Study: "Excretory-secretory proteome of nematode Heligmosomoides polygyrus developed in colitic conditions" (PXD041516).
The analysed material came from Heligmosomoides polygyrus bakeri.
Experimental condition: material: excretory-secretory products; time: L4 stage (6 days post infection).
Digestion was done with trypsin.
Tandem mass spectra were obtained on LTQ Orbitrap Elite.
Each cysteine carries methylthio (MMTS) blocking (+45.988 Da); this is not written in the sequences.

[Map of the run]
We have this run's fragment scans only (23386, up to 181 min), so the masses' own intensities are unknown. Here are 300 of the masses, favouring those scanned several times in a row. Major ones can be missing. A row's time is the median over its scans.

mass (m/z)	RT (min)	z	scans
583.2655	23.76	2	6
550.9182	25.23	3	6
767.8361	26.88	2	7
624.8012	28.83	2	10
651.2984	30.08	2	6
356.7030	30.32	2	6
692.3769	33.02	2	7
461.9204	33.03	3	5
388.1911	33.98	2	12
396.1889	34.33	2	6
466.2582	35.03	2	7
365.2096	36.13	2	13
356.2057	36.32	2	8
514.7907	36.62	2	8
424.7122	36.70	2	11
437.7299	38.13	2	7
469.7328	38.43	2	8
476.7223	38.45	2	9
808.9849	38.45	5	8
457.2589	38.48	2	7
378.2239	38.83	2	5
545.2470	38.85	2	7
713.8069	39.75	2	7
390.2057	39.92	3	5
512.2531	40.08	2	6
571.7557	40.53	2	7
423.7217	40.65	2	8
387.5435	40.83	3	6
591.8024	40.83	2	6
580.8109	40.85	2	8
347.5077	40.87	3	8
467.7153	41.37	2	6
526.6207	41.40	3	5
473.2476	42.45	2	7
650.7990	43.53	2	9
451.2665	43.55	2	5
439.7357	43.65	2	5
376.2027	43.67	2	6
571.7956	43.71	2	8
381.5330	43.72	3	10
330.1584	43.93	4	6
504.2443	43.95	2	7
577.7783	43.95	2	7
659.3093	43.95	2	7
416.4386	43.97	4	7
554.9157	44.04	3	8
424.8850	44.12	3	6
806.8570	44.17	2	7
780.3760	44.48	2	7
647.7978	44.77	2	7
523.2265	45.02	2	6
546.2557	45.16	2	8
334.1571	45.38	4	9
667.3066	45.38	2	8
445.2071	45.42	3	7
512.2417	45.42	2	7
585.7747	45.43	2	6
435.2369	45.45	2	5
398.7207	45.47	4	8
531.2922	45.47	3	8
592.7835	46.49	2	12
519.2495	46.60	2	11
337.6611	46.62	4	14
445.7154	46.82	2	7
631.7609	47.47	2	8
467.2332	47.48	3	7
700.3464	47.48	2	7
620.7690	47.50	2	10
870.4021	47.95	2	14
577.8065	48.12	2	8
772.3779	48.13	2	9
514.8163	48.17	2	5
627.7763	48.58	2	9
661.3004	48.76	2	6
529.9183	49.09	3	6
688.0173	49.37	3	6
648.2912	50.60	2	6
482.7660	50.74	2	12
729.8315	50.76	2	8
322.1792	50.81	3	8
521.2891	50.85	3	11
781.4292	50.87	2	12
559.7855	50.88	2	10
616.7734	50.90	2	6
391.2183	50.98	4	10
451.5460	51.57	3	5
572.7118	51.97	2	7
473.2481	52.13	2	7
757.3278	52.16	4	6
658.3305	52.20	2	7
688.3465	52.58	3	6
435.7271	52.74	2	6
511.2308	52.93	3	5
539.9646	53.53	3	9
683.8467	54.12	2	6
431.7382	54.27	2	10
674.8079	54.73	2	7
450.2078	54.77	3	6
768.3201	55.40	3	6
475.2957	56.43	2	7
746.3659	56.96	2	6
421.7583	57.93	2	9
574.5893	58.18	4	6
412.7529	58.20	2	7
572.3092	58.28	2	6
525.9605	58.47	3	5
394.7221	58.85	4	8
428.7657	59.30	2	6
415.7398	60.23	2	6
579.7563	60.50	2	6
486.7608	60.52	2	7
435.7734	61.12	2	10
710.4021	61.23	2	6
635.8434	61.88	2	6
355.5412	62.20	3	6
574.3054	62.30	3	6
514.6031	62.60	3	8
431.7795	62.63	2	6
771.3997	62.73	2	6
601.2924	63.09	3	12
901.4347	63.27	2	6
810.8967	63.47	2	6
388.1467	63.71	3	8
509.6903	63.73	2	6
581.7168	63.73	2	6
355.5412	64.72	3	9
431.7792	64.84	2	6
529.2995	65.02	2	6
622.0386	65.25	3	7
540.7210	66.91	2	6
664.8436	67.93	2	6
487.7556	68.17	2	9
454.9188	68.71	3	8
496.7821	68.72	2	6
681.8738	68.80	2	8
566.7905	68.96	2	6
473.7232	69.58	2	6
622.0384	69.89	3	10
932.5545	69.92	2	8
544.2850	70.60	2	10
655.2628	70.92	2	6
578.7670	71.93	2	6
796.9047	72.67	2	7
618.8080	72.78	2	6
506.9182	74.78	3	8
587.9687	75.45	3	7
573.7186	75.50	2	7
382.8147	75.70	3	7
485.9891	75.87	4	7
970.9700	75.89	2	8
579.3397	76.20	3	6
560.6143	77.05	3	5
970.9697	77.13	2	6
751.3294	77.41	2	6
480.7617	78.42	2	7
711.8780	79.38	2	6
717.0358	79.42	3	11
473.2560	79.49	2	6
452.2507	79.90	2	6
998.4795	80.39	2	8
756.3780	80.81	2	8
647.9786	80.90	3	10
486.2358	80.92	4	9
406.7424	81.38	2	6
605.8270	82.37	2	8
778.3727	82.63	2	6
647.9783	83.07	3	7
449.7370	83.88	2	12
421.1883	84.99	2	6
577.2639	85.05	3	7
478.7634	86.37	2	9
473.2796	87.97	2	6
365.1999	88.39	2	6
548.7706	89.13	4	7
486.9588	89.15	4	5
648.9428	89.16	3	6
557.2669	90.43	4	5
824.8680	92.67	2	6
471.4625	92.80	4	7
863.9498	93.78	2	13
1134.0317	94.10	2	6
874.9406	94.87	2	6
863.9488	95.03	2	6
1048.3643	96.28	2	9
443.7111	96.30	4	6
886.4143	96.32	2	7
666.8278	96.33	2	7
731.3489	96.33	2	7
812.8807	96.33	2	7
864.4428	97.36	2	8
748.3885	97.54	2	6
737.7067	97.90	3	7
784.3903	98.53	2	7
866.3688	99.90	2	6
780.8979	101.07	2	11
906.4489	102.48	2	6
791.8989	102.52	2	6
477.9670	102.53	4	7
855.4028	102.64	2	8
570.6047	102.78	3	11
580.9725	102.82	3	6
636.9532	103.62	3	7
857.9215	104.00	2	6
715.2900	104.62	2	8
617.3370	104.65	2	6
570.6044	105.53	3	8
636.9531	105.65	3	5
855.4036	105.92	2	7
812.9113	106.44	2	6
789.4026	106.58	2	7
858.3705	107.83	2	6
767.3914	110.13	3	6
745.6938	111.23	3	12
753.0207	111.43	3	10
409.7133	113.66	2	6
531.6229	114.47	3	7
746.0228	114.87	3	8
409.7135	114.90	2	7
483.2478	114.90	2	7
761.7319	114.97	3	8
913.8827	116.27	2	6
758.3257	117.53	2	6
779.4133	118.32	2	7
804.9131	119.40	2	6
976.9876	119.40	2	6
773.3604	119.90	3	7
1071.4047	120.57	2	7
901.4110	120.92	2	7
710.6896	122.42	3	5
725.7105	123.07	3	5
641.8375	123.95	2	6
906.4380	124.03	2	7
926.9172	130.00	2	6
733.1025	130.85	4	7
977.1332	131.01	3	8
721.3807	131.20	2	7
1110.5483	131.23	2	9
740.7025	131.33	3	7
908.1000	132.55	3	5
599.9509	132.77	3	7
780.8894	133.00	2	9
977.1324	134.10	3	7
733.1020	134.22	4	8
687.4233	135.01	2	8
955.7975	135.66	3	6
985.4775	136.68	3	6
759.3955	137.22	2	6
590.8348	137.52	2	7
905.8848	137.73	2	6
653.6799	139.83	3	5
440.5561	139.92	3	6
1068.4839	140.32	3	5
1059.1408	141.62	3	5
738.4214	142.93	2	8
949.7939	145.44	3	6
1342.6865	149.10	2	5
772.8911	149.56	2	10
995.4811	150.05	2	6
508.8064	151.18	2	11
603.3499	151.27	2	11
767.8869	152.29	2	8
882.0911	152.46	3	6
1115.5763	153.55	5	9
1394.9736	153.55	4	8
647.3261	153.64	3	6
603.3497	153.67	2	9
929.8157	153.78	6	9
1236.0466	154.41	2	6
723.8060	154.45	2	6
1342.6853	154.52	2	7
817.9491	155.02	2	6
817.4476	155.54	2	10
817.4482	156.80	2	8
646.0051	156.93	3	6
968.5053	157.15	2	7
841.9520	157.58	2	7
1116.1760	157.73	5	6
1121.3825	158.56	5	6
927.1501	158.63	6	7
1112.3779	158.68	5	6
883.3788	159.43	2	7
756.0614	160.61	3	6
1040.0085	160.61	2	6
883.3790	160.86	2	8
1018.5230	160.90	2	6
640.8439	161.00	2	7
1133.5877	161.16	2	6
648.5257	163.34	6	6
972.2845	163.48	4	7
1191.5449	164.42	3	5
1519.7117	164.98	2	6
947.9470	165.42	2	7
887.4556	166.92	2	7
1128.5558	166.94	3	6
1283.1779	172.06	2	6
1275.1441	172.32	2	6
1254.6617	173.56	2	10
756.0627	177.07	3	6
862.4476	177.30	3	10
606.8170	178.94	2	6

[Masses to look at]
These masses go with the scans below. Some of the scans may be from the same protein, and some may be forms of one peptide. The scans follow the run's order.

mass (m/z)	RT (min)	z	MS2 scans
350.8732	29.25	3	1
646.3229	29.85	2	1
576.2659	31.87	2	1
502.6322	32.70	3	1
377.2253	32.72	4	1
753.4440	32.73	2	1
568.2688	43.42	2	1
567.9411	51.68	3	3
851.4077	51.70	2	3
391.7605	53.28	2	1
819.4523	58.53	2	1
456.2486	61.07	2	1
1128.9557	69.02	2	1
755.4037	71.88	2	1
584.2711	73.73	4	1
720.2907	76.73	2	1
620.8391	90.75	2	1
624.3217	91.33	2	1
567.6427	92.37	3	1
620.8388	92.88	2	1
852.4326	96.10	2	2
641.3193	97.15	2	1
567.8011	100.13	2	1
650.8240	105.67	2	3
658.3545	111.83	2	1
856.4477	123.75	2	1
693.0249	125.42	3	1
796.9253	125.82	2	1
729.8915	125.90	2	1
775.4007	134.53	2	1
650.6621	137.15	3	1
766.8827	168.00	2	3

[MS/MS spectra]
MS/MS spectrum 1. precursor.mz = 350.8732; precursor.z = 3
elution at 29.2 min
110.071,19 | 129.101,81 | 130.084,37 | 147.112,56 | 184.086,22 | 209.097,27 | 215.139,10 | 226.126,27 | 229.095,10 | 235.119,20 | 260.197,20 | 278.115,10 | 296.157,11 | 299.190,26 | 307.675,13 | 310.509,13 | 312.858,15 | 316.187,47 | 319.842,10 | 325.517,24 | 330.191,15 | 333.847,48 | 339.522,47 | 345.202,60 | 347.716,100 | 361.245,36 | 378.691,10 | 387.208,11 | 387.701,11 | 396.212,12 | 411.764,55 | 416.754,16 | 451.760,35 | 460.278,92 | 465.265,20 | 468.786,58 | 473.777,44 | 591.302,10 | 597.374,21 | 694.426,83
Putative peptide: NNKPHVTLK
Confidence: very high
Source protein: Heat shock protein 70 (HPBE_LOCUS7142, A0A183FJF4)
Peak annotations: 110.071 [imm H], 129.101 [y1-H2O], 130.084 [y1-NH3], 147.112 [y1], 215.139 [int(TL)], 229.095 [b2], 235.119 [int(PH)], 260.197 [y2], 296.157 [b5++], 299.190 [y5++], 312.858 [y8+++], 345.202 [p-NH3+++], 347.716 [y6++], 361.245 [y3], 387.208 [b7-H2O++], 387.701 [b7-NH3++], 396.212 [b7++], 411.764 [y7++], 468.786 [y8++], 591.302 [b5], 597.374 [y5], 694.426 [y6]

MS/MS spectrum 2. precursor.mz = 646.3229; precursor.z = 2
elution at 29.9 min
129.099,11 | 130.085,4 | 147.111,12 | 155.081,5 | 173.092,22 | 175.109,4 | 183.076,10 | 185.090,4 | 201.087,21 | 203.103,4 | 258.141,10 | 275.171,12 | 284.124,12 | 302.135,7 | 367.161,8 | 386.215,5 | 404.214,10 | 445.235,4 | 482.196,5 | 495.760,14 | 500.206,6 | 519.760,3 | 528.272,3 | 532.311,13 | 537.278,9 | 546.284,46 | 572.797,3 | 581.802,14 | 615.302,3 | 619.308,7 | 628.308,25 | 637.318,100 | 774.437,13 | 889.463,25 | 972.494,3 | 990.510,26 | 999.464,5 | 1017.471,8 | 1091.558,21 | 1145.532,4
Putative peptide: EATTDELKEQK
Confidence: very high
Source protein: Heat shock protein 70 (HPBE_LOCUS7142, A0A183FJF4)
Peak annotations: 130.085 [y1-NH3], 147.111 [y1], 173.092 [a2], 175.109 [int(TT-CO)], 183.076 [b2-H2O], 185.090 [int(TT-H2O)], 201.087 [b2], 203.103 [int(TT)], 258.141 [y2-NH3], 275.171 [y2], 284.124 [b3-H2O], 302.135 [b3], 404.214 [y3], 445.235 [y7++], 495.760 [y8++], 532.311 [y4], 537.278 [y9-H2O++], 546.284 [y9++], 572.797 [y10-H2O++], 581.802 [y10++], 637.318 [p-H2O++], 774.437 [y6], 889.463 [y7], 972.494 [y8-H2O], 990.510 [y8], 999.464 [b9-H2O], 1017.471 [b9], 1091.558 [y9], 1145.532 [b10]

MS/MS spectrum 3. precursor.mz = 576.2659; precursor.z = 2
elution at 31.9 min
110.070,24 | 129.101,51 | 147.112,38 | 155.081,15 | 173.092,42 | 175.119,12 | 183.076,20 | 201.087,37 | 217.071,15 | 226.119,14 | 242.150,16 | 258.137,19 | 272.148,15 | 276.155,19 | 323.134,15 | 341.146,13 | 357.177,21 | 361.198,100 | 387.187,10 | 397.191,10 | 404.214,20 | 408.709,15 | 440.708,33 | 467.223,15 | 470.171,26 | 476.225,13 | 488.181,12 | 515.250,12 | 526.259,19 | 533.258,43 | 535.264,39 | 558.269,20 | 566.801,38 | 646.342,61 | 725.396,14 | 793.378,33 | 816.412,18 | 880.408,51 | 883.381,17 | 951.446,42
Putative peptide: EAASM(ox)LEQEK
Confidence: very high
Source protein: Neogenin_C domain-containing protein (HPBE_LOCUS188, A0A183F262)
Peak annotations: 129.101 [y1-H2O], 147.112 [y1], 173.092 [a2], 183.076 [b2-H2O], 201.087 [b2], 276.155 [y2], 341.146 [b4-H2O], 387.187 [y3-NH3], 397.191 [y6++], 404.214 [y3], 408.709 [y7-CH4SO++], 440.708 [y7++], 467.223 [y8-H2O++], 476.225 [y8++], 488.181 [b5-H2O], 515.250 [y4-H2O], 533.258 [y4], 646.342 [y5], 793.378 [y6], 816.412 [y7-CH4SO], 880.408 [y7], 951.446 [y8]

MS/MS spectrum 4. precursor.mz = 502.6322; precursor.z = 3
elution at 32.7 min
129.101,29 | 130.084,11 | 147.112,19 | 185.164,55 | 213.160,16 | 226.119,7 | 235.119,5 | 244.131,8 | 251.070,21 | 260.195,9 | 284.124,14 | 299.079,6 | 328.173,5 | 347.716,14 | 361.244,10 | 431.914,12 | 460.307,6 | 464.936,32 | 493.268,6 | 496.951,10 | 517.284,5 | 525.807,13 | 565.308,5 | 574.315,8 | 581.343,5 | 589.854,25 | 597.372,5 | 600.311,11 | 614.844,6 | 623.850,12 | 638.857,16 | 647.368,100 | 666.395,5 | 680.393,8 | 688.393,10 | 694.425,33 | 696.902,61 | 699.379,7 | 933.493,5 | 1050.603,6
Relative to scan 1, this peptide measures about 455.28 Da heavier. Shared peaks include scan 1's y1, y2, y3, y5, y6 and y6++. Shifted by that mass, divided by the ion's charge: scan 1's b7++ to 623.850 (b11++ here).
Putative peptide: IVDKNNKPHVTLK
Confidence: very high
Source protein: Heat shock protein 70 (HPBE_LOCUS7142, A0A183FJF4)
Peak annotations: 129.101 [y1-H2O], 147.112 [y1], 185.164 [a2], 213.160 [b2], 235.119 [int(PH)], 244.131 [int(DK)], 260.195 [y2], 347.716 [y6++], 361.244 [y3], 431.914 [y11+++], 464.936 [y12+++], 496.951 [p-NH3+++], 525.807 [y9++], 581.343 [y10-NH3++], 589.854 [y10++], 597.372 [y5], 614.844 [b11-H2O++], 623.850 [b11++], 638.857 [y11-NH3++], 647.368 [y11++], 680.393 [b12++], 688.393 [y12-NH3++], 694.425 [y6], 696.902 [y12++], 1050.603 [y9]

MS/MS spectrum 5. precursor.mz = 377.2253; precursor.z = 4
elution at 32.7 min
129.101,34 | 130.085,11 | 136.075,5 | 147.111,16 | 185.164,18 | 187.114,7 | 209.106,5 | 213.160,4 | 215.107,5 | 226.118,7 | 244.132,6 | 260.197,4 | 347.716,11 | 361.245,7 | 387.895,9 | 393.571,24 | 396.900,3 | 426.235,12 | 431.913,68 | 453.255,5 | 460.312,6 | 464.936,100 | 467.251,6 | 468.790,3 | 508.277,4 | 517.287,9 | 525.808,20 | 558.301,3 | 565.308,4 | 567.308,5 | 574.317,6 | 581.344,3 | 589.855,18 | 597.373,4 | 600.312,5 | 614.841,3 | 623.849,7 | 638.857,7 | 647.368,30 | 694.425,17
Same neutral mass as scan 4, at another charge and at about the same time. Shared peaks include scan 4's y5, y6, y6++, y9++, y10++, y11++, y11+++ and y12+++.
Putative peptide: IVDKNNKPHVTLK
Confidence: very high
Source protein: Heat shock protein 70 (HPBE_LOCUS7142, A0A183FJF4)
Peak annotations: 129.101 [y1-H2O], 130.085 [y1-NH3], 147.111 [y1], 185.164 [a2], 213.160 [b2], 244.132 [int(DK)], 260.197 [y2], 347.716 [y6++], 361.245 [y3], 393.571 [y10+++], 431.913 [y11+++], 460.312 [y4], 464.936 [y12+++], 468.790 [y8++], 525.808 [y9++], 581.344 [y10-NH3++], 589.855 [y10++], 597.373 [y5], 614.841 [b11-H2O++], 623.849 [b11++], 638.857 [y11-NH3++], 647.368 [y11++], 694.425 [y6]

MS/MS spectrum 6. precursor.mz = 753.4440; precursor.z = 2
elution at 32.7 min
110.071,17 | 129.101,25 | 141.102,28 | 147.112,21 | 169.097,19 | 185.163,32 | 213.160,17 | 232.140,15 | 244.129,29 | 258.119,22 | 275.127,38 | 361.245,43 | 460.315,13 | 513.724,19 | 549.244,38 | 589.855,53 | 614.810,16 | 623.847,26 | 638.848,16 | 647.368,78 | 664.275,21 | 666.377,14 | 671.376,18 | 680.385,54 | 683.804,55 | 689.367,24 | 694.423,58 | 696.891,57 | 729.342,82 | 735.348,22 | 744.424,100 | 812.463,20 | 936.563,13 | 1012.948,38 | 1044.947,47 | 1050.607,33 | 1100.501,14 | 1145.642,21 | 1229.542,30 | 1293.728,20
The same neutral mass as scan 4, at another charge and at about the same time. The peaks in common include scan 4's b11++, b12++, y1, y3, y6, y9, y10++ and y11++.
Putative peptide: IVDKNNKPHVTLK
Confidence: very high
Source protein: Heat shock protein 70 (HPBE_LOCUS7142, A0A183FJF4)
Peak annotations: 110.071 [imm H], 129.101 [y1-H2O], 147.112 [y1], 185.163 [a2], 213.160 [b2], 244.129 [int(DK)], 361.245 [y3], 460.315 [y4], 589.855 [y10++], 623.847 [b11++], 638.848 [y11-NH3++], 647.368 [y11++], 680.385 [b12++], 694.423 [y6], 812.463 [b7], 936.563 [y8], 1050.607 [y9], 1145.642 [b10], 1293.728 [y11]

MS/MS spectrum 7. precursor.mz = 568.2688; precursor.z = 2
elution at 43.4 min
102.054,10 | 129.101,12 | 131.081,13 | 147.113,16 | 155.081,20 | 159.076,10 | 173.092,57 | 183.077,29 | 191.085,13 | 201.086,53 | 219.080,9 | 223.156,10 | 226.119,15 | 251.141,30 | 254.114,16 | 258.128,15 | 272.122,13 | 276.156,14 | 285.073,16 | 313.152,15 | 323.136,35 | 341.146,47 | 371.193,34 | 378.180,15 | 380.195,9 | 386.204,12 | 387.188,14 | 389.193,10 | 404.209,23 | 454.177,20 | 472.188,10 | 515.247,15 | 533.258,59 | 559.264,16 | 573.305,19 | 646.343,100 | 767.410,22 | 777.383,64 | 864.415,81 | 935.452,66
Against scan 3, this peptide measures about 15.99 Da lighter. Recurring here: that scan's b2, y1, y2, y3, y4 and y5. Shifted by that mass, divided by the ion's charge: that scan's y6 to 777.383, y6++ to 389.193, y7 to 864.415, y8 to 935.452.
Putative peptide: EAASMLEQEK
Confidence: very high
Source protein: Neogenin_C domain-containing protein (HPBE_LOCUS188, A0A183F262)
Peak annotations: 102.054 [a1], 129.101 [y1-H2O], 131.081 [int(AS-CO)], 147.113 [y1], 159.076 [int(AS)], 173.092 [a2], 183.077 [b2-H2O], 191.085 [int(SM-CO)], 201.086 [b2], 219.080 [int(SM)], 254.114 [b3-H2O], 272.122 [b3], 276.156 [y2], 341.146 [b4-H2O], 371.193 [int(LEQ)], 380.195 [y6-H2O++], 386.204 [y3-H2O], 387.188 [y3-NH3], 389.193 [y6++], 404.209 [y3], 472.188 [b5-H2O], 515.247 [y4-H2O], 533.258 [y4], 559.264 [p-H2O++], 646.343 [y5], 777.383 [y6], 864.415 [y7], 935.452 [y8]

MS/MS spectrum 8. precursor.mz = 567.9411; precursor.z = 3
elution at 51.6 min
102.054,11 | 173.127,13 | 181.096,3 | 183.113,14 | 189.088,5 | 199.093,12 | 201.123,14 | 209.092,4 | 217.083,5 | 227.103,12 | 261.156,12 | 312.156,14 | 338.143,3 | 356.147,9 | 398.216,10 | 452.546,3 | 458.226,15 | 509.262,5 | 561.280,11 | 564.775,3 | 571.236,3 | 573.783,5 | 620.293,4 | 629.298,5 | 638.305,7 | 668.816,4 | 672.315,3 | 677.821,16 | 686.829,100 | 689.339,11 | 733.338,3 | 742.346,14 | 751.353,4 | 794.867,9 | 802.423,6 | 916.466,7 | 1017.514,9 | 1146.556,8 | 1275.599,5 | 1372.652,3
Putative peptide: LSEPEETNLQYHGGK
Confidence: very high
Source protein: Sushi domain-containing protein (HPBE_LOCUS4422, A0A183FDR1)
Peak annotations: 102.054 [imm E], 173.127 [a2], 183.113 [b2-H2O], 189.088 [int(SE-CO)], 201.123 [b2], 209.092 [int(EP-H2O)], 217.083 [int(SE)], 227.103 [int(EP)], 261.156 [y3], 312.156 [b3-H2O], 356.147 [int(EPE)], 398.216 [y4], 458.226 [y12+++], 509.262 [y9++], 561.280 [y5], 564.775 [y10-H2O++], 571.236 [int(PEETN)], 573.783 [y10++], 629.298 [y11-H2O++], 638.305 [y11++], 672.315 [y6-NH3], 677.821 [y12-H2O++], 686.829 [y12++], 689.339 [y6], 742.346 [y13-H2O++], 751.353 [y13++], 794.867 [y14++], 802.423 [y7], 916.466 [y8], 1017.514 [y9], 1146.556 [y10], 1275.599 [y11], 1372.652 [y12]

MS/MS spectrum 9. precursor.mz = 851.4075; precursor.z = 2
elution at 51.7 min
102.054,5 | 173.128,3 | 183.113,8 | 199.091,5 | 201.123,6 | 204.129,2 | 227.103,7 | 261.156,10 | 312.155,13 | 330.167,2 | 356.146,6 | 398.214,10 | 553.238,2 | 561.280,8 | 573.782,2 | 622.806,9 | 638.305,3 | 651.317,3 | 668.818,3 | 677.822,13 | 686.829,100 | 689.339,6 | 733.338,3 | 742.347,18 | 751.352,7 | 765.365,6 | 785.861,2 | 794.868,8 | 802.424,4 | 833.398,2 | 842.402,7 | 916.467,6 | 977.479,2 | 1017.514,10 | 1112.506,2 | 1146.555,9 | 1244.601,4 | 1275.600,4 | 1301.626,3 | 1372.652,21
Same neutral mass as scan 8, at another charge and at about the same time. The peaks in common include scan 8's y10, y10++, y11, y11++, y12, y12++, y13++ and y14++.
Putative peptide: LSEPEETNLQYHGGK
Confidence: very high
Source protein: Sushi domain-containing protein (HPBE_LOCUS4422, A0A183FDR1)
Peak annotations: 102.054 [imm E], 173.128 [a2], 183.113 [b2-H2O], 201.123 [b2], 227.103 [int(EP)], 261.156 [y3], 312.155 [b3-H2O], 330.167 [b3], 356.146 [int(EPE)], 398.214 [y4], 561.280 [y5], 573.782 [y10++], 638.305 [y11++], 677.822 [y12-H2O++], 686.829 [y12++], 689.339 [y6], 742.347 [y13-H2O++], 751.352 [y13++], 785.861 [y14-H2O++], 794.868 [y14++], 802.424 [y7], 842.402 [p-H2O++], 916.467 [y8], 1017.514 [y9], 1146.555 [y10], 1275.600 [y11], 1372.652 [y12]

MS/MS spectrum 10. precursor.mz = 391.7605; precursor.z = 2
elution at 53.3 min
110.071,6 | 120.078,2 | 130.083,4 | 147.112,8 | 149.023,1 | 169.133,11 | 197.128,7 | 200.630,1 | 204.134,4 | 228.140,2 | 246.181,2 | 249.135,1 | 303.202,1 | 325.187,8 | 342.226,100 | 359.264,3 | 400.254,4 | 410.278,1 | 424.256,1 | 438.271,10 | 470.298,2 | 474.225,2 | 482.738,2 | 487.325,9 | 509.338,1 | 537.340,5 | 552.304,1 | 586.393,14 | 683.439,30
Putative peptide: VPVQLVK
Confidence: very high
Source protein: Alpha-mann_mid domain-containing protein (HPBE_LOCUS14027, A0A3P8B1I1)
Peak annotations: 147.112 [y1], 169.133 [a2], 197.128 [b2], 246.181 [y2], 325.187 [int(PVQ)], 342.226 [y6++], 359.264 [y3], 424.256 [b4], 438.271 [int(PVQL)], 470.298 [y4-NH3], 487.325 [y4], 537.340 [b5], 586.393 [y5], 683.439 [y6]

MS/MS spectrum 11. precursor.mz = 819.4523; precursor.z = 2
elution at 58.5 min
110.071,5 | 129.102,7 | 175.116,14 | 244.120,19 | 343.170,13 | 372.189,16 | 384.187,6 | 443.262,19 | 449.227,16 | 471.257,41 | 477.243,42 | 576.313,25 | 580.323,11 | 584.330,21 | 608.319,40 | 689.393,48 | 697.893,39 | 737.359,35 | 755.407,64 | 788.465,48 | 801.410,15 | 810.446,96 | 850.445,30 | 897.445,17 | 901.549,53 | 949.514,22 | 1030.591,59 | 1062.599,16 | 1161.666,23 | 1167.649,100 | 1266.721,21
Putative peptide: KDQVHEIVLVGGSTR
Confidence: very high
Source protein: Heat shock protein 70 (HPBE_LOCUS7142, A0A183FJF4)
Peak annotations: 110.071 [imm H], 372.189 [b3], 443.262 [a4], 471.257 [b4], 477.243 [y5], 576.313 [y6], 580.323 [a5], 584.330 [y11++], 608.319 [b5], 689.393 [y7], 697.893 [y13++], 737.359 [b6], 755.407 [y14++], 788.465 [y8], 810.446 [p-H2O++], 850.445 [b7], 901.549 [y9], 949.514 [b8], 1030.591 [y10], 1062.599 [b9], 1161.666 [b10], 1167.649 [y11], 1266.721 [y12]

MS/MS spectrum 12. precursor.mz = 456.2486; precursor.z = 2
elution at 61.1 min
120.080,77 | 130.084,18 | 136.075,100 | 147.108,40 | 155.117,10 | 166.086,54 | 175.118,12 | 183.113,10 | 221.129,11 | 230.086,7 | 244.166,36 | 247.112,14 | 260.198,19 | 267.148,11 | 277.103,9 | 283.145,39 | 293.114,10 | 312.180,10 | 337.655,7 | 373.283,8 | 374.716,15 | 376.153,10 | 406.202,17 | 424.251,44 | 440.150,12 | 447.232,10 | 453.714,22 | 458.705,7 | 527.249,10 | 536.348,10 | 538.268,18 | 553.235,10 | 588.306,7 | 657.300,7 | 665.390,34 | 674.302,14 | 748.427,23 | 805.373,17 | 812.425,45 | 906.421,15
Putative peptide: VM(ox)EYLIK
Confidence: very high
Source protein: Heat shock protein 70 (HPBE_LOCUS7142, A0A183FJF4)
Peak annotations: 130.084 [y1-NH3], 136.075 [imm Y], 183.113 [b2-CH4SO], 247.112 [b2], 260.198 [y2], 373.283 [y3], 376.153 [b3], 406.202 [int(EYL)], 424.251 [p-CH4SO++], 440.150 [int(M(ox)EY)], 536.348 [y4], 553.235 [int(M(ox)EYL)], 588.306 [b5-CH4SO], 665.390 [y5], 748.427 [y6-CH4SO], 812.425 [y6]

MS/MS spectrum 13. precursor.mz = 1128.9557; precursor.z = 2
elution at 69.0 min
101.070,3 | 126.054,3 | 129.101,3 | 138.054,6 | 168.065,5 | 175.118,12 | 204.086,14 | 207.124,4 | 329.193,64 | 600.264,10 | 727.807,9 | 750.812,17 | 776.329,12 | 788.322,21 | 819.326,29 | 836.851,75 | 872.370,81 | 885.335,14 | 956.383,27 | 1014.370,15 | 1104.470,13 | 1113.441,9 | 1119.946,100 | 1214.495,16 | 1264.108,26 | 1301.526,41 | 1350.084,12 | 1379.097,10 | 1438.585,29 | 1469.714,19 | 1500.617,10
Putative peptide: (pyro)-QTEGDAPHHSTVEFNCGNER
Confidence: very high
Source protein: Sushi domain-containing protein (HPBE_LOCUS4422, A0A183FDR1)
Peak annotations: 101.070 [imm Q], 175.118 [y1], 788.322 [y13++], 819.326 [b8], 836.851 [y14++], 872.370 [y15++], 885.335 [y7], 956.383 [b9], 1014.370 [y8], 1113.441 [y9], 1119.946 [p-H2O++], 1214.495 [y10], 1301.526 [y11], 1438.585 [y12]

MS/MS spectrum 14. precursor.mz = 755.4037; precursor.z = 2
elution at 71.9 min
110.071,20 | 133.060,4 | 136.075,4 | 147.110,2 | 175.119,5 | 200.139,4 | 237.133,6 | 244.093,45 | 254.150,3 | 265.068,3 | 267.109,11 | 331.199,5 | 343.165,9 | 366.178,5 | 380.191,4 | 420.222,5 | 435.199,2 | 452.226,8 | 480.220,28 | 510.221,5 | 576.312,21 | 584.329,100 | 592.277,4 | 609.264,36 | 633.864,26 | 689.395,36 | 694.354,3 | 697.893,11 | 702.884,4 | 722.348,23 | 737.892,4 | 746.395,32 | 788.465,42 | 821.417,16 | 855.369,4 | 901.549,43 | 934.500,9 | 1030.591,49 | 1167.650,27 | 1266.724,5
Compared with scan 11, this peptide measures about 128.10 Da lighter. Recurring here: that scan's y7, y8, y9, y10, y11, y11++, y12 and y13++. Moved by the same mass: that scan's b3 to 244.093 (b2 here), b4 to 343.165 (b3 here), b5 to 480.220 (b4 here), b6 to 609.264 (b5 here), b7 to 722.348 (b6 here).
Putative peptide: DQVHEIVLVGGSTR
Confidence: very high
Source protein: Heat shock protein 70 (HPBE_LOCUS7142, A0A183FJF4)
Peak annotations: 110.071 [imm H], 175.119 [y1], 237.133 [int(VH)], 244.093 [b2], 267.109 [int(HE)], 343.165 [b3], 366.178 [int(VHE)], 380.191 [int(HEI)], 420.222 [y4], 452.226 [a4], 480.220 [b4], 576.312 [y6], 584.329 [y11++], 609.264 [b5], 633.864 [y12++], 689.395 [y7], 694.354 [a6], 697.893 [y13++], 722.348 [b6], 746.395 [p-H2O++], 788.465 [y8], 821.417 [b7], 901.549 [y9], 934.500 [b8], 1030.591 [y10], 1167.650 [y11], 1266.724 [y12]

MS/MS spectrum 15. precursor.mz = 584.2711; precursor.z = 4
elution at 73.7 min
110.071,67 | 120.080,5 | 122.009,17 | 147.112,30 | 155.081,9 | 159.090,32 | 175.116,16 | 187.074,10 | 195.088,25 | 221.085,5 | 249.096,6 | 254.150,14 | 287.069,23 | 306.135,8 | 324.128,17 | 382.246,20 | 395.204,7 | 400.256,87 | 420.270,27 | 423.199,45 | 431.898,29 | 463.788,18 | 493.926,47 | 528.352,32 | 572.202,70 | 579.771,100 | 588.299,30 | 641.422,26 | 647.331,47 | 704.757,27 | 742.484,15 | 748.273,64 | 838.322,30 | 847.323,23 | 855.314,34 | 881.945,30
Putative peptide: HGEVCPADWHDDSPTIKPGVK
Confidence: very high
Source protein: thioredoxin-dependent peroxiredoxin (HPBE_LOCUS10208, A0A183FQZ8)
Peak annotations: 110.071 [imm H], 147.112 [y1], 155.081 [int(PG)], 159.090 [imm W], 195.088 [b2], 254.150 [int(PGV)], 324.128 [b3], 382.246 [y4-H2O], 395.204 [a4], 400.256 [y4], 420.270 [y8++], 423.199 [b4], 431.898 [y12+++], 463.788 [y9++], 493.926 [y13+++], 528.352 [y5], 572.202 [b5], 579.771 [p-H2O++++], 588.299 [y16+++], 704.757 [b12++], 742.484 [y7], 748.273 [b13++], 838.322 [b15-H2O++], 847.323 [b15++], 855.314 [b8], 881.945 [y16++]

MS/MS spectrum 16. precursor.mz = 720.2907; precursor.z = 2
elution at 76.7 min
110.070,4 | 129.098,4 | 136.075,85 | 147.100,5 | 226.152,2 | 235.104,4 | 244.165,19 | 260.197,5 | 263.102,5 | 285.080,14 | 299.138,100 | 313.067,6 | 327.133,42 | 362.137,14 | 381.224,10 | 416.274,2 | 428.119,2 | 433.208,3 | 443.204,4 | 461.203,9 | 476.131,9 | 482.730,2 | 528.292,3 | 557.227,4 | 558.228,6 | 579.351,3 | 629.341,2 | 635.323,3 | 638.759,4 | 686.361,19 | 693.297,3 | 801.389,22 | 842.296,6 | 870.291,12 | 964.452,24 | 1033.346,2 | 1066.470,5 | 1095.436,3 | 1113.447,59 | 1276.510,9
Putative peptide: YYCYDGTFHPK
Confidence: very high
Source protein: Sushi domain-containing protein (HPBE_LOCUS4422, A0A183FDR1)
Peak annotations: 110.070 [imm H], 136.075 [imm Y], 244.165 [y2], 299.138 [a2], 313.067 [int(YC)], 327.133 [b2], 381.224 [y3], 443.204 [int(GTFH)], 476.131 [b3], 482.730 [y8++], 528.292 [y4], 557.227 [y9++], 629.341 [y5], 638.759 [y10++], 686.361 [y6], 801.389 [y7], 964.452 [y8], 1095.436 [y9-H2O], 1113.447 [y9], 1276.510 [y10]

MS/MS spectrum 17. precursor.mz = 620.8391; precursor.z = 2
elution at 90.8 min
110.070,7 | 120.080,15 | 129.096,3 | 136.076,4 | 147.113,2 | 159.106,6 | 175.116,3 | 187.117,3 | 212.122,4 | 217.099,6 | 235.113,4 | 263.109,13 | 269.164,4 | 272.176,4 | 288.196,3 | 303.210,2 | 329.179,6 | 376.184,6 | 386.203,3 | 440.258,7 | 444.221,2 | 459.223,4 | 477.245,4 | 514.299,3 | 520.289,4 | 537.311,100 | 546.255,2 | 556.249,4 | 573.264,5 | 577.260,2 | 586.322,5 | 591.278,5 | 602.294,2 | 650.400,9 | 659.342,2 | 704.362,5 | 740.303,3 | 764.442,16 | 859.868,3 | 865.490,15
Putative peptide: FDLTNIPPAPR
Confidence: very high
Source protein: Heat shock protein 70 (HPBE_LOCUS7142, A0A183FJF4)
Peak annotations: 120.080 [imm F], 175.116 [y1], 269.164 [y5++], 272.176 [y2], 376.184 [b3], 440.258 [y4], 459.223 [b4-H2O], 520.289 [y5-NH3], 537.311 [y5], 573.264 [b5-H2O], 591.278 [b5], 650.400 [y6], 704.362 [b6], 764.442 [y7], 865.490 [y8]

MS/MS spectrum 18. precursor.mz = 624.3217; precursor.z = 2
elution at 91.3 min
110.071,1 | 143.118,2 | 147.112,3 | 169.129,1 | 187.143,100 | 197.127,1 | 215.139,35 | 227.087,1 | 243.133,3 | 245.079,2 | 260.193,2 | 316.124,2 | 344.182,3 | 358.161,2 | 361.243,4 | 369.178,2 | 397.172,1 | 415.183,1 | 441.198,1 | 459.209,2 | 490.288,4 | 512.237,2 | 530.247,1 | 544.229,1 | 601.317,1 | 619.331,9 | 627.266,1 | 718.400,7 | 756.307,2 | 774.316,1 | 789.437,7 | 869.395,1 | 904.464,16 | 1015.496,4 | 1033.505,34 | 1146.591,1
Putative peptide: TLEDAVEETIK
Confidence: very high
Source protein: Heat shock protein 70 (HPBE_LOCUS7142, A0A183FJF4)
Peak annotations: 147.112 [y1], 187.143 [a2], 197.127 [b2-H2O], 215.139 [b2], 243.133 [int(LE)], 245.079 [int(ED)], 344.182 [b3], 358.161 [int(LED)], 361.243 [y3], 415.183 [int(EDAV)], 441.198 [b4-H2O], 459.209 [b4], 490.288 [y4], 512.237 [b5-H2O], 530.247 [b5], 601.317 [y5-H2O], 619.331 [y5], 718.400 [y6], 789.437 [y7], 869.395 [b8-H2O], 904.464 [y8], 1015.496 [y9-H2O], 1033.505 [y9], 1146.591 [y10]

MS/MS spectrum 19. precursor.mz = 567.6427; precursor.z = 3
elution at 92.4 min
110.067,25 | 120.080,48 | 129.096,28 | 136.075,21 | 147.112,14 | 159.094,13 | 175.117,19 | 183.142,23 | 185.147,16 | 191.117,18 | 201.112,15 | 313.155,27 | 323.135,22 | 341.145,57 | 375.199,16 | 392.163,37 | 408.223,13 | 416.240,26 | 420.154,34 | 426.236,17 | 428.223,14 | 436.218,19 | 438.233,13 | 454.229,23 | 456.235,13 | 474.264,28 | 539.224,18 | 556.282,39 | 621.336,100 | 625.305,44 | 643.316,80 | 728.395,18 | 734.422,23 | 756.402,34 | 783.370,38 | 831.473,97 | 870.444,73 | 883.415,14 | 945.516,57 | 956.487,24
Putative peptide: RGDVQSINPLFVAER
Confidence: very high
Source protein: Radical SAM protein (HPBE_LOCUS16503, A0A183G4P0)
Peak annotations: 120.080 [imm F], 175.117 [y1], 313.155 [b6-H2O++], 375.199 [y3], 416.240 [y7++], 428.223 [b4], 474.264 [y4], 556.282 [b5], 621.336 [y5], 625.305 [b6-H2O], 643.316 [b6], 734.422 [y6], 756.402 [b7], 831.473 [y7], 870.444 [b8], 945.516 [y8]

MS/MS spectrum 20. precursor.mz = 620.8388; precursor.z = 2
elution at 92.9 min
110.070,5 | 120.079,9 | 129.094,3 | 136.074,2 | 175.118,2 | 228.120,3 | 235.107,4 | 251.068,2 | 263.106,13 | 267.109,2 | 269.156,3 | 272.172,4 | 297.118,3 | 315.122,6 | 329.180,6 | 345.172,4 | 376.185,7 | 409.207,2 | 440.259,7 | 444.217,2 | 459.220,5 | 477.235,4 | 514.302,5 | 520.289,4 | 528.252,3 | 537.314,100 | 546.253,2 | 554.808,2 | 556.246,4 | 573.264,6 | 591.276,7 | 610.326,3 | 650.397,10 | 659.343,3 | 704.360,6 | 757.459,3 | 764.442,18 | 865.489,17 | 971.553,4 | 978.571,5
Same precursor as scan 17, but 2 min later. The peaks in common include that scan's b6, y1, y2, y4, y5, y6, y7 and y8.
Putative peptide: FDLTNIPPAPR
Confidence: very high
Source protein: Heat shock protein 70 (HPBE_LOCUS7142, A0A183FJF4)
Peak annotations: 120.079 [imm F], 175.118 [y1], 235.107 [a2], 263.106 [b2], 272.172 [y2], 329.180 [int(LTN)], 376.185 [b3], 440.259 [y4], 459.220 [b4-H2O], 477.235 [b4], 520.289 [y5-NH3], 537.314 [y5], 573.264 [b5-H2O], 591.276 [b5], 650.397 [y6], 704.360 [b6], 764.442 [y7], 865.489 [y8], 978.571 [y9]

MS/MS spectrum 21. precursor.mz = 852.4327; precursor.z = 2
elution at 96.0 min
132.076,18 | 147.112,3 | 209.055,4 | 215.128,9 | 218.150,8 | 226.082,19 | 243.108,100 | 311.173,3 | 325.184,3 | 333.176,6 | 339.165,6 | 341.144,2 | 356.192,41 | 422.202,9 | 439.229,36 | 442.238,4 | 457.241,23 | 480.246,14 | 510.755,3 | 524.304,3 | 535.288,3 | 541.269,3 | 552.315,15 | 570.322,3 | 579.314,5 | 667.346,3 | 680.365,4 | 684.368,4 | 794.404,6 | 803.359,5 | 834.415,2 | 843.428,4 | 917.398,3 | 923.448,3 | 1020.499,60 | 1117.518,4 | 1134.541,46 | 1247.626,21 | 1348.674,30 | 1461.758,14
Putative peptide: NQLTINPENTVFDAK
Confidence: very high
Source protein: Heat shock protein 70 (HPBE_LOCUS7142, A0A183FJF4)
Peak annotations: 147.112 [y1], 218.150 [y2], 226.082 [b2-NH3], 243.108 [b2], 333.176 [y3], 339.165 [b3-NH3], 341.144 [int(NPE)], 356.192 [b3], 439.229 [b4-H2O], 457.241 [b4], 480.246 [y4], 510.755 [y9++], 552.315 [b5-H2O], 570.322 [b5], 579.314 [y5], 667.346 [b6-NH3], 680.365 [y6], 684.368 [b6], 794.404 [y7], 843.428 [p-H2O++], 923.448 [y8], 1020.499 [y9], 1117.518 [y10-NH3], 1134.541 [y10], 1247.626 [y11], 1348.674 [y12], 1461.758 [y13]

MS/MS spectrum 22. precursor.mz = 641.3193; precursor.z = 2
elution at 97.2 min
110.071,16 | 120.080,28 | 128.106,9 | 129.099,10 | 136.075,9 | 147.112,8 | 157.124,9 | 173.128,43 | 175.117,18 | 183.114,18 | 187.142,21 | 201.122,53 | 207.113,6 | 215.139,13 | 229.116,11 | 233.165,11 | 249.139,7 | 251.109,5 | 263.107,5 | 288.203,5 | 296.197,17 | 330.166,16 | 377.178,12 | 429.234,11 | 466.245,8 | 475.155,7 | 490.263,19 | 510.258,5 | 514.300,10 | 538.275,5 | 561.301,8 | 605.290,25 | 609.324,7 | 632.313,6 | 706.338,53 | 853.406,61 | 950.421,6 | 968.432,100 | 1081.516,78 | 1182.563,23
Putative peptide: VTLDFTDISDR
Confidence: very high
Source protein: VWFA domain-containing protein (HPBE_LOCUS8439, A0A3P7XNW1)
Peak annotations: 120.080 [imm F], 173.128 [a2], 175.117 [y1], 183.114 [b2-H2O], 201.122 [b2], 215.139 [int(TL)], 296.197 [b3-H2O], 330.166 [int(TLD)], 377.178 [y3], 429.234 [b4], 490.263 [y4], 605.290 [y5], 632.313 [p-H2O++], 706.338 [y6], 853.406 [y7], 950.421 [y8-H2O], 968.432 [y8], 1081.516 [y9], 1182.563 [y10]

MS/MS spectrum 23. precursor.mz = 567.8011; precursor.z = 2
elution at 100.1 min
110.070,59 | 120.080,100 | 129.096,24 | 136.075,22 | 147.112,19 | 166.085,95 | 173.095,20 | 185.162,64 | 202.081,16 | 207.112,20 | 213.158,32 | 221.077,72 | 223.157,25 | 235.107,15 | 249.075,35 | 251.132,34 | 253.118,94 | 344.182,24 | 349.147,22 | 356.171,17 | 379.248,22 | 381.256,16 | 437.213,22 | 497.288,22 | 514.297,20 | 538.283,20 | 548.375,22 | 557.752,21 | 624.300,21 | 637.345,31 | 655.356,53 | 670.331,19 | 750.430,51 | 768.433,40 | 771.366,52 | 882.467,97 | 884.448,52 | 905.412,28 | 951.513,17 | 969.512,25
Putative peptide: IVFHASINSF
Confidence: very high
Source protein: EKC/KEOPS complex subunit cgi121 (HPBE_LOCUS6840, A0A183FIT1)
Peak annotations: 110.070 [imm H], 120.080 [imm F], 166.085 [y1], 185.162 [a2], 202.081 [int(NS)], 213.158 [b2], 235.107 [y2-H2O], 253.118 [y2], 349.147 [y3-H2O], 356.171 [int(FHA)], 497.288 [b4], 637.345 [b6-H2O], 655.356 [b6], 750.430 [b7-H2O], 768.433 [b7], 882.467 [b8], 905.412 [y8-NH3], 951.513 [b9-H2O], 969.512 [b9]

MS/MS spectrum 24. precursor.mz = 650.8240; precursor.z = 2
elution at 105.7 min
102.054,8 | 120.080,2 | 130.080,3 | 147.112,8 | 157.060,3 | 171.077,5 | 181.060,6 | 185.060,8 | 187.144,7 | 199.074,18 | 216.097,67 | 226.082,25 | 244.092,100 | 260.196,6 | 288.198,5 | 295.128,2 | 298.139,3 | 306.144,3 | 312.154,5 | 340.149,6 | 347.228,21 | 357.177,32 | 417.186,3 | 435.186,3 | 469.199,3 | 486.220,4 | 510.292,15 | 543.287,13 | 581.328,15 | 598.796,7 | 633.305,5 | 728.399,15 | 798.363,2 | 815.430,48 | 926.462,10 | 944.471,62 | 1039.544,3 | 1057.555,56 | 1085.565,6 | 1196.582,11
Putative peptide: NELESFAYSLK
Confidence: very high
Source protein: Heat shock protein 70 (HPBE_LOCUS7142, A0A183FJF4)
Peak annotations: 102.054 [imm E], 120.080 [imm F], 147.112 [y1], 216.097 [a2], 226.082 [b2-H2O], 244.092 [b2], 260.196 [y2], 306.144 [int(SFA)], 340.149 [b3-NH3], 347.228 [y3], 357.177 [b3], 435.186 [int(ESFA)], 486.220 [b4], 510.292 [y4], 581.328 [y5], 728.399 [y6], 815.430 [y7], 926.462 [y8-H2O], 944.471 [y8], 1039.544 [y9-H2O], 1057.555 [y9]

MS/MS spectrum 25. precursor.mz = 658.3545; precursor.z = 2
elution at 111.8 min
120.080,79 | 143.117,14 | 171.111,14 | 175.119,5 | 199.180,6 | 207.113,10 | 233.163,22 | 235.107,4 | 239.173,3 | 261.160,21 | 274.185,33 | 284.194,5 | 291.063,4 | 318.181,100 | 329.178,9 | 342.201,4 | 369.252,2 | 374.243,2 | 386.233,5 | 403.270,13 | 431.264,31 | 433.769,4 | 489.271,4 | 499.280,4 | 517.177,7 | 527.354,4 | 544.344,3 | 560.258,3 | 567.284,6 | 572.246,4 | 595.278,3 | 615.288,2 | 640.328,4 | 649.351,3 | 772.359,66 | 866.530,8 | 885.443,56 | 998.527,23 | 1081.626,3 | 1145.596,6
Putative peptide: GLFLIDPNGDVR
Confidence: very high
Source protein: thioredoxin-dependent peroxiredoxin (HPBE_LOCUS10208, A0A183FQZ8)
Peak annotations: 120.080 [imm F], 143.117 [a2], 171.111 [b2], 175.119 [y1], 233.163 [int(LF-CO)], 261.160 [int(LF)], 274.185 [y2], 318.181 [b3], 342.201 [int(LID)], 374.243 [int(LFL)], 403.270 [a4], 431.264 [b4], 489.271 [int(FLID)], 544.344 [b5], 649.351 [p-H2O++], 772.359 [y7], 885.443 [y8], 998.527 [y9], 1145.596 [y10]

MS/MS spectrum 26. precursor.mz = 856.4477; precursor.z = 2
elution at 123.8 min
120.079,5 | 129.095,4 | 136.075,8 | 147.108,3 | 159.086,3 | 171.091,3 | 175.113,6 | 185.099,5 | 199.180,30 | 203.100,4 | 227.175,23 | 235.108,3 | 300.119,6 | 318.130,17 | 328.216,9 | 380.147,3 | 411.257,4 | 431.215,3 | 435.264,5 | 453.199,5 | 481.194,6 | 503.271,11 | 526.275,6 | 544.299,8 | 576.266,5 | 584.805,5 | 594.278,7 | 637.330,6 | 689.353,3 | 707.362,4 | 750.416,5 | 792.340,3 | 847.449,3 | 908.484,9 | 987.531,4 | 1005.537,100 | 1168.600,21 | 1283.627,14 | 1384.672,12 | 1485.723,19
Putative peptide: LITTDYPGTISDFIR
Confidence: very high
Source protein: Glycosyltransferase family 92 protein (HPBE_LOCUS12337, A0A183FVI6)
Peak annotations: 120.079 [imm F], 136.075 [imm Y], 199.180 [a2], 227.175 [b2], 300.119 [int(TTD-H2O)], 318.130 [int(TTD)], 380.147 [int(TDY)], 411.257 [b4-H2O], 431.215 [int(ITTD)], 481.194 [int(TTDY)], 503.271 [y9++], 544.299 [b5], 584.805 [y10++], 637.330 [y5], 689.353 [b6-H2O], 707.362 [b6], 750.416 [y6], 847.449 [p-H2O++], 908.484 [y8], 987.531 [y9-H2O], 1005.537 [y9], 1168.600 [y10], 1283.627 [y11], 1384.672 [y12], 1485.723 [y13]

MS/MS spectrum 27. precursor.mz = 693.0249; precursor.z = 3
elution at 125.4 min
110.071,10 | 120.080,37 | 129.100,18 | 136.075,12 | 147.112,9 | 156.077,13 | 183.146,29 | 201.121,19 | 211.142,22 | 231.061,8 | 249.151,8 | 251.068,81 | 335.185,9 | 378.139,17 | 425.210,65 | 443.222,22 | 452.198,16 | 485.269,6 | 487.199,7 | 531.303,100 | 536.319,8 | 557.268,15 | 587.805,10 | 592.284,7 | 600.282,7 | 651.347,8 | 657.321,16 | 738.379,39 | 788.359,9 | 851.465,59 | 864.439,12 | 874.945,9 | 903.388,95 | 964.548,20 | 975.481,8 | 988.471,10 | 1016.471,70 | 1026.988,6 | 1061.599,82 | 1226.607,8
Putative peptide: KEGGLGDMDIPILSDFNKK
Confidence: very high
Source protein: thioredoxin-dependent peroxiredoxin (HPBE_LOCUS10208, A0A183FQZ8)
Peak annotations: 120.080 [imm F], 147.112 [y1], 211.142 [int(IP)], 452.198 [b9++], 485.269 [b5], 531.303 [y9++], 536.319 [y4], 557.268 [b11++], 651.347 [y5], 657.321 [b7], 738.379 [y6], 788.359 [b8], 851.465 [y7], 903.388 [b9], 964.548 [y8], 988.471 [a10], 1016.471 [b10], 1061.599 [y9], 1226.607 [b12]

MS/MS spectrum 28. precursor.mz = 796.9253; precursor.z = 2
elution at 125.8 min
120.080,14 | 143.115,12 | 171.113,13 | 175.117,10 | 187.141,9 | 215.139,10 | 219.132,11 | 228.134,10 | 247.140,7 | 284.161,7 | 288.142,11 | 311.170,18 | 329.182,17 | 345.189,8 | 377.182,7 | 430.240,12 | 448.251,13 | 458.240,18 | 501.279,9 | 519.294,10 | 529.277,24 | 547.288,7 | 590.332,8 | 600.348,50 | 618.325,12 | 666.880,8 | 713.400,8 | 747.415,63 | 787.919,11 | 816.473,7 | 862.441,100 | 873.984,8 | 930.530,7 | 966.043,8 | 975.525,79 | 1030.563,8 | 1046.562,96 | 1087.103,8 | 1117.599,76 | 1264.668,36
Putative peptide: GLGTFAAIDFPSAAVR
Confidence: very high
Source protein: Aminotran_5 domain-containing protein (HPBE_LOCUS27270, A0A183GX51)
Peak annotations: 120.080 [imm F], 171.113 [b2], 175.117 [y1], 228.134 [b3], 311.170 [b4-H2O], 329.182 [b4], 377.182 [int(GTFA)], 458.240 [b5-H2O], 519.294 [a6], 529.277 [b6-H2O], 547.288 [b6], 590.332 [a7], 600.348 [y6], 618.325 [b7], 713.400 [b8-H2O], 747.415 [y7], 787.919 [p-H2O++], 862.441 [y8], 975.525 [y9], 1046.562 [y10], 1117.599 [y11], 1264.668 [y12]

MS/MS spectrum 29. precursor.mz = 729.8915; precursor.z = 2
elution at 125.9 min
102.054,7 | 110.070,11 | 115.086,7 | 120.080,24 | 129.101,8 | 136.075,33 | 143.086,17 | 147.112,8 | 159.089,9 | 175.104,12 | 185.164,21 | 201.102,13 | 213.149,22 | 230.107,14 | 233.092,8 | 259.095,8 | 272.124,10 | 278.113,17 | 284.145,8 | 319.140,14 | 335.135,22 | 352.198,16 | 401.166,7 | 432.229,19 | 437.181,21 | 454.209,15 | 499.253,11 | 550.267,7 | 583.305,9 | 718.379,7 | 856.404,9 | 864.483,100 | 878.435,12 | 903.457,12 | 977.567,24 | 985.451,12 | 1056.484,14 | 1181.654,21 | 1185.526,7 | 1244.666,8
Putative peptide: YNGFLPALSSYVK
Confidence: high
Source protein: VWFA domain-containing protein (HPBE_LOCUS8439, A0A3P7XNW1)
Peak annotations: 120.080 [imm F], 129.101 [y1-H2O], 136.075 [imm Y], 147.112 [y1], 278.113 [b2], 319.140 [int(NGF)], 335.135 [b3], 583.305 [y5], 864.483 [y8], 977.567 [y9], 1181.654 [y11]

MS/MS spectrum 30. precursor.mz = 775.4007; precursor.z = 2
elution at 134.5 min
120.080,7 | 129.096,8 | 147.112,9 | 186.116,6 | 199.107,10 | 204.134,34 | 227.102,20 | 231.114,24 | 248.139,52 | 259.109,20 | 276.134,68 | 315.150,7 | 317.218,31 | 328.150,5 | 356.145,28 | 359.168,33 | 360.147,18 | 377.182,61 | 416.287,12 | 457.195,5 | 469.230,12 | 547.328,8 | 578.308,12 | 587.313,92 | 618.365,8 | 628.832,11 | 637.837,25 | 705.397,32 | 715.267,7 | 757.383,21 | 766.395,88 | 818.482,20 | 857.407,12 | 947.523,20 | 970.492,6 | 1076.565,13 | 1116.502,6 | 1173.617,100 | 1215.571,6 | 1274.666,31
Putative peptide: QFTPEEISAMVLGK
Confidence: very high
Source protein: Heat shock protein 70 (HPBE_LOCUS7142, A0A183FJF4)
Peak annotations: 120.080 [imm F], 147.112 [y1], 199.107 [int(TP)], 204.134 [y2], 227.102 [int(PE)], 248.139 [a2], 259.109 [b2-NH3], 276.134 [b2], 317.218 [y3], 328.150 [int(TPE)], 356.145 [int(PEE)], 359.168 [b3-H2O], 377.182 [b3], 416.287 [y4], 457.195 [int(TPEE)], 469.230 [int(PEEI)], 547.328 [y5], 578.308 [y11-H2O++], 587.313 [y11++], 618.365 [y6], 628.832 [y12-H2O++], 637.837 [y12++], 705.397 [y7], 766.395 [p-H2O++], 818.482 [y8], 947.523 [y9], 1076.565 [y10], 1116.502 [b10-H2O], 1173.617 [y11], 1215.571 [b11-H2O], 1274.666 [y12]

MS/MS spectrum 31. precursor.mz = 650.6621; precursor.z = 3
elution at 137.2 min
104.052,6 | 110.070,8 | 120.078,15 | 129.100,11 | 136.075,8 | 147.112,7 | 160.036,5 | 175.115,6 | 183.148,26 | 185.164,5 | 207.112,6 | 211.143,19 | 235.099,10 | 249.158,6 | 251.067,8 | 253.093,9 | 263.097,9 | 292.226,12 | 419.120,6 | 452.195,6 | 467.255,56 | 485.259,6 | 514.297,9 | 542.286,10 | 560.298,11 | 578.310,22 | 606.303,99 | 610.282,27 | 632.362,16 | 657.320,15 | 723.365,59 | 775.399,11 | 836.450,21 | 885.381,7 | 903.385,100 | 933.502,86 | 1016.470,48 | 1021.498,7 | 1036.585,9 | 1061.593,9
Putative peptide: KEGGLGDMDIPILSDFNK via the M+1 peak
Confidence: high
Source protein: thioredoxin-dependent peroxiredoxin (HPBE_LOCUS10208, A0A183FQZ8)
Peak annotations: 104.052 [imm M], 147.112 [y1], 183.148 [int(IP-CO)], 211.143 [int(IP)], 419.120 [int(GDMD)], 452.195 [b9++], 467.255 [y8++], 610.282 [y5], 657.320 [b7], 723.365 [y6], 836.450 [y7], 885.381 [b9-H2O], 903.385 [b9], 933.502 [y8], 1016.470 [b10]

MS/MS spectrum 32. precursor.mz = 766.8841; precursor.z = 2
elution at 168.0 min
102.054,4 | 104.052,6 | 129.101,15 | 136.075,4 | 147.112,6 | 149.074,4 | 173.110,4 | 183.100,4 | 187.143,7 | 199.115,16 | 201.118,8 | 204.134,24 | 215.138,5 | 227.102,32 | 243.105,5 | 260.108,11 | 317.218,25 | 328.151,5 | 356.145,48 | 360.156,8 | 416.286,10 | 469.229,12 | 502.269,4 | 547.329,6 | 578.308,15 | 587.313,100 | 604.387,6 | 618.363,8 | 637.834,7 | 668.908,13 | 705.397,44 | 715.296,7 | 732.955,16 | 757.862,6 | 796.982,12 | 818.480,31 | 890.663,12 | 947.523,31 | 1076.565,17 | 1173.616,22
Compared with scan 30, the neutral mass is about 17.03 Da lighter. The peaks in common include that scan's y6, y7, y8, y9, y10, y11, y11++ and y12++. Moved by the same mass: that scan's b3 to 360.156.
Putative peptide: (pyro)-QFTPEEISAMVLGK
Confidence: very high
Source protein: Heat shock protein 70 (HPBE_LOCUS7142, A0A183FJF4)
Peak annotations: 102.054 [imm E], 104.052 [imm M], 129.101 [y1-H2O], 147.112 [y1], 204.134 [y2], 227.102 [int(PE)], 317.218 [y3], 328.151 [int(TPE)], 356.145 [int(PEE)], 360.156 [b3], 416.286 [y4], 469.229 [int(PEEI)], 547.329 [y5], 578.308 [y11-H2O++], 587.313 [y11++], 618.363 [y6], 637.834 [y12++], 705.397 [y7], 715.296 [b6], 818.480 [y8], 947.523 [y9], 1076.565 [y10], 1173.616 [y11]

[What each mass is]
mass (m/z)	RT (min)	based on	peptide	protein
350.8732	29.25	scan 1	NNKPHVTLK	Heat shock protein 70 (A0A183FJF4)
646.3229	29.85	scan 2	EATTDELKEQK	Heat shock protein 70 (A0A183FJF4)
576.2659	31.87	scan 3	EAASM(ox)LEQEK	Neogenin_C domain-containing protein (A0A183F262)
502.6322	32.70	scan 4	IVDKNNKPHVTLK	Heat shock protein 70 (A0A183FJF4)
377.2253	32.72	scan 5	IVDKNNKPHVTLK	Heat shock protein 70 (A0A183FJF4)
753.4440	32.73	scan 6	IVDKNNKPHVTLK	Heat shock protein 70 (A0A183FJF4)
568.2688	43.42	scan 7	EAASMLEQEK	Neogenin_C domain-containing protein (A0A183F262)
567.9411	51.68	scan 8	LSEPEETNLQYHGGK	Sushi domain-containing protein (A0A183FDR1)
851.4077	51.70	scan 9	LSEPEETNLQYHGGK	Sushi domain-containing protein (A0A183FDR1)
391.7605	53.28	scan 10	VPVQLVK	Alpha-mann_mid domain-containing protein (A0A3P8B1I1)
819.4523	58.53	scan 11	KDQVHEIVLVGGSTR	Heat shock protein 70 (A0A183FJF4)
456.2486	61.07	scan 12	VM(ox)EYLIK	Heat shock protein 70 (A0A183FJF4)
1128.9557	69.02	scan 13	(pyro)-QTEGDAPHHSTVEFNCGNER	Sushi domain-containing protein (A0A183FDR1)
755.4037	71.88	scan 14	DQVHEIVLVGGSTR	Heat shock protein 70 (A0A183FJF4)
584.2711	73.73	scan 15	HGEVCPADWHDDSPTIKPGVK	thioredoxin-dependent peroxiredoxin (A0A183FQZ8)
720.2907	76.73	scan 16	YYCYDGTFHPK	Sushi domain-containing protein (A0A183FDR1)
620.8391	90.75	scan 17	FDLTNIPPAPR	Heat shock protein 70 (A0A183FJF4)
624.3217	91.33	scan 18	TLEDAVEETIK	Heat shock protein 70 (A0A183FJF4)
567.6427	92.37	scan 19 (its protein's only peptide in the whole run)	RGDVQSINPLFVAER	Radical SAM protein (A0A183G4P0) (rests on one peptide)
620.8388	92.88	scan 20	FDLTNIPPAPR	Heat shock protein 70 (A0A183FJF4)
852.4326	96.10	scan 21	NQLTINPENTVFDAK	Heat shock protein 70 (A0A183FJF4)
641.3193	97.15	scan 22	VTLDFTDISDR	VWFA domain-containing protein (A0A3P7XNW1)
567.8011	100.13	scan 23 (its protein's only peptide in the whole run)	IVFHASINSF	EKC/KEOPS complex subunit cgi121 (A0A183FIT1) (rests on one peptide)
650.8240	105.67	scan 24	NELESFAYSLK	Heat shock protein 70 (A0A183FJF4)
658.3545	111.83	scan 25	GLFLIDPNGDVR	thioredoxin-dependent peroxiredoxin (A0A183FQZ8)
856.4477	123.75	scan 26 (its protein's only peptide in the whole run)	LITTDYPGTISDFIR	Glycosyltransferase family 92 protein (A0A183FVI6) (rests on one peptide)
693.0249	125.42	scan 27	KEGGLGDMDIPILSDFNKK	thioredoxin-dependent peroxiredoxin (A0A183FQZ8)
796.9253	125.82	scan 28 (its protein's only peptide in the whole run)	GLGTFAAIDFPSAAVR	Aminotran_5 domain-containing protein (A0A183GX51) (rests on one peptide)
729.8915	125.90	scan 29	YNGFLPALSSYVK	VWFA domain-containing protein (A0A3P7XNW1)
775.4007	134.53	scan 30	QFTPEEISAMVLGK	Heat shock protein 70 (A0A183FJF4)
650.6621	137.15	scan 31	KEGGLGDMDIPILSDFNK via the M+1 peak	thioredoxin-dependent peroxiredoxin (A0A183FQZ8)
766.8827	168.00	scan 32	(pyro)-QFTPEEISAMVLGK	Heat shock protein 70 (A0A183FJF4)

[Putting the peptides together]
- Scans 1, 2, 4, 5, 6, 11, 12, 14, 17, 18, 20, 21, 24, 30 and 32: 11 peptides of Heat shock protein 70 (HPBE_LOCUS7142, A0A183FJF4). These scans cover residues 112-126, 149-161, 168-181, 291-297, 382-396, 511-521, 592-602, 622-632 and 639-649 of its 711 residues.
- Scans 8, 9, 13 and 16: 3 peptides of Sushi domain-containing protein (HPBE_LOCUS4422, A0A183FDR1). These scans cover residues 15-34, 37-47 and 164-178 of its 194 residues.
- Scans 15, 25, 27 and 31: 4 peptides of thioredoxin-dependent peroxiredoxin (HPBE_LOCUS10208, A0A183FQZ8). These scans cover residues 120-138, 156-167 and 196-216 of its 227 residues.
- Scans 22 and 29: 2 peptides of VWFA domain-containing protein (HPBE_LOCUS8439, A0A3P7XNW1). These scans cover residues 427-439 and 1557-1567 of its 1780 residues.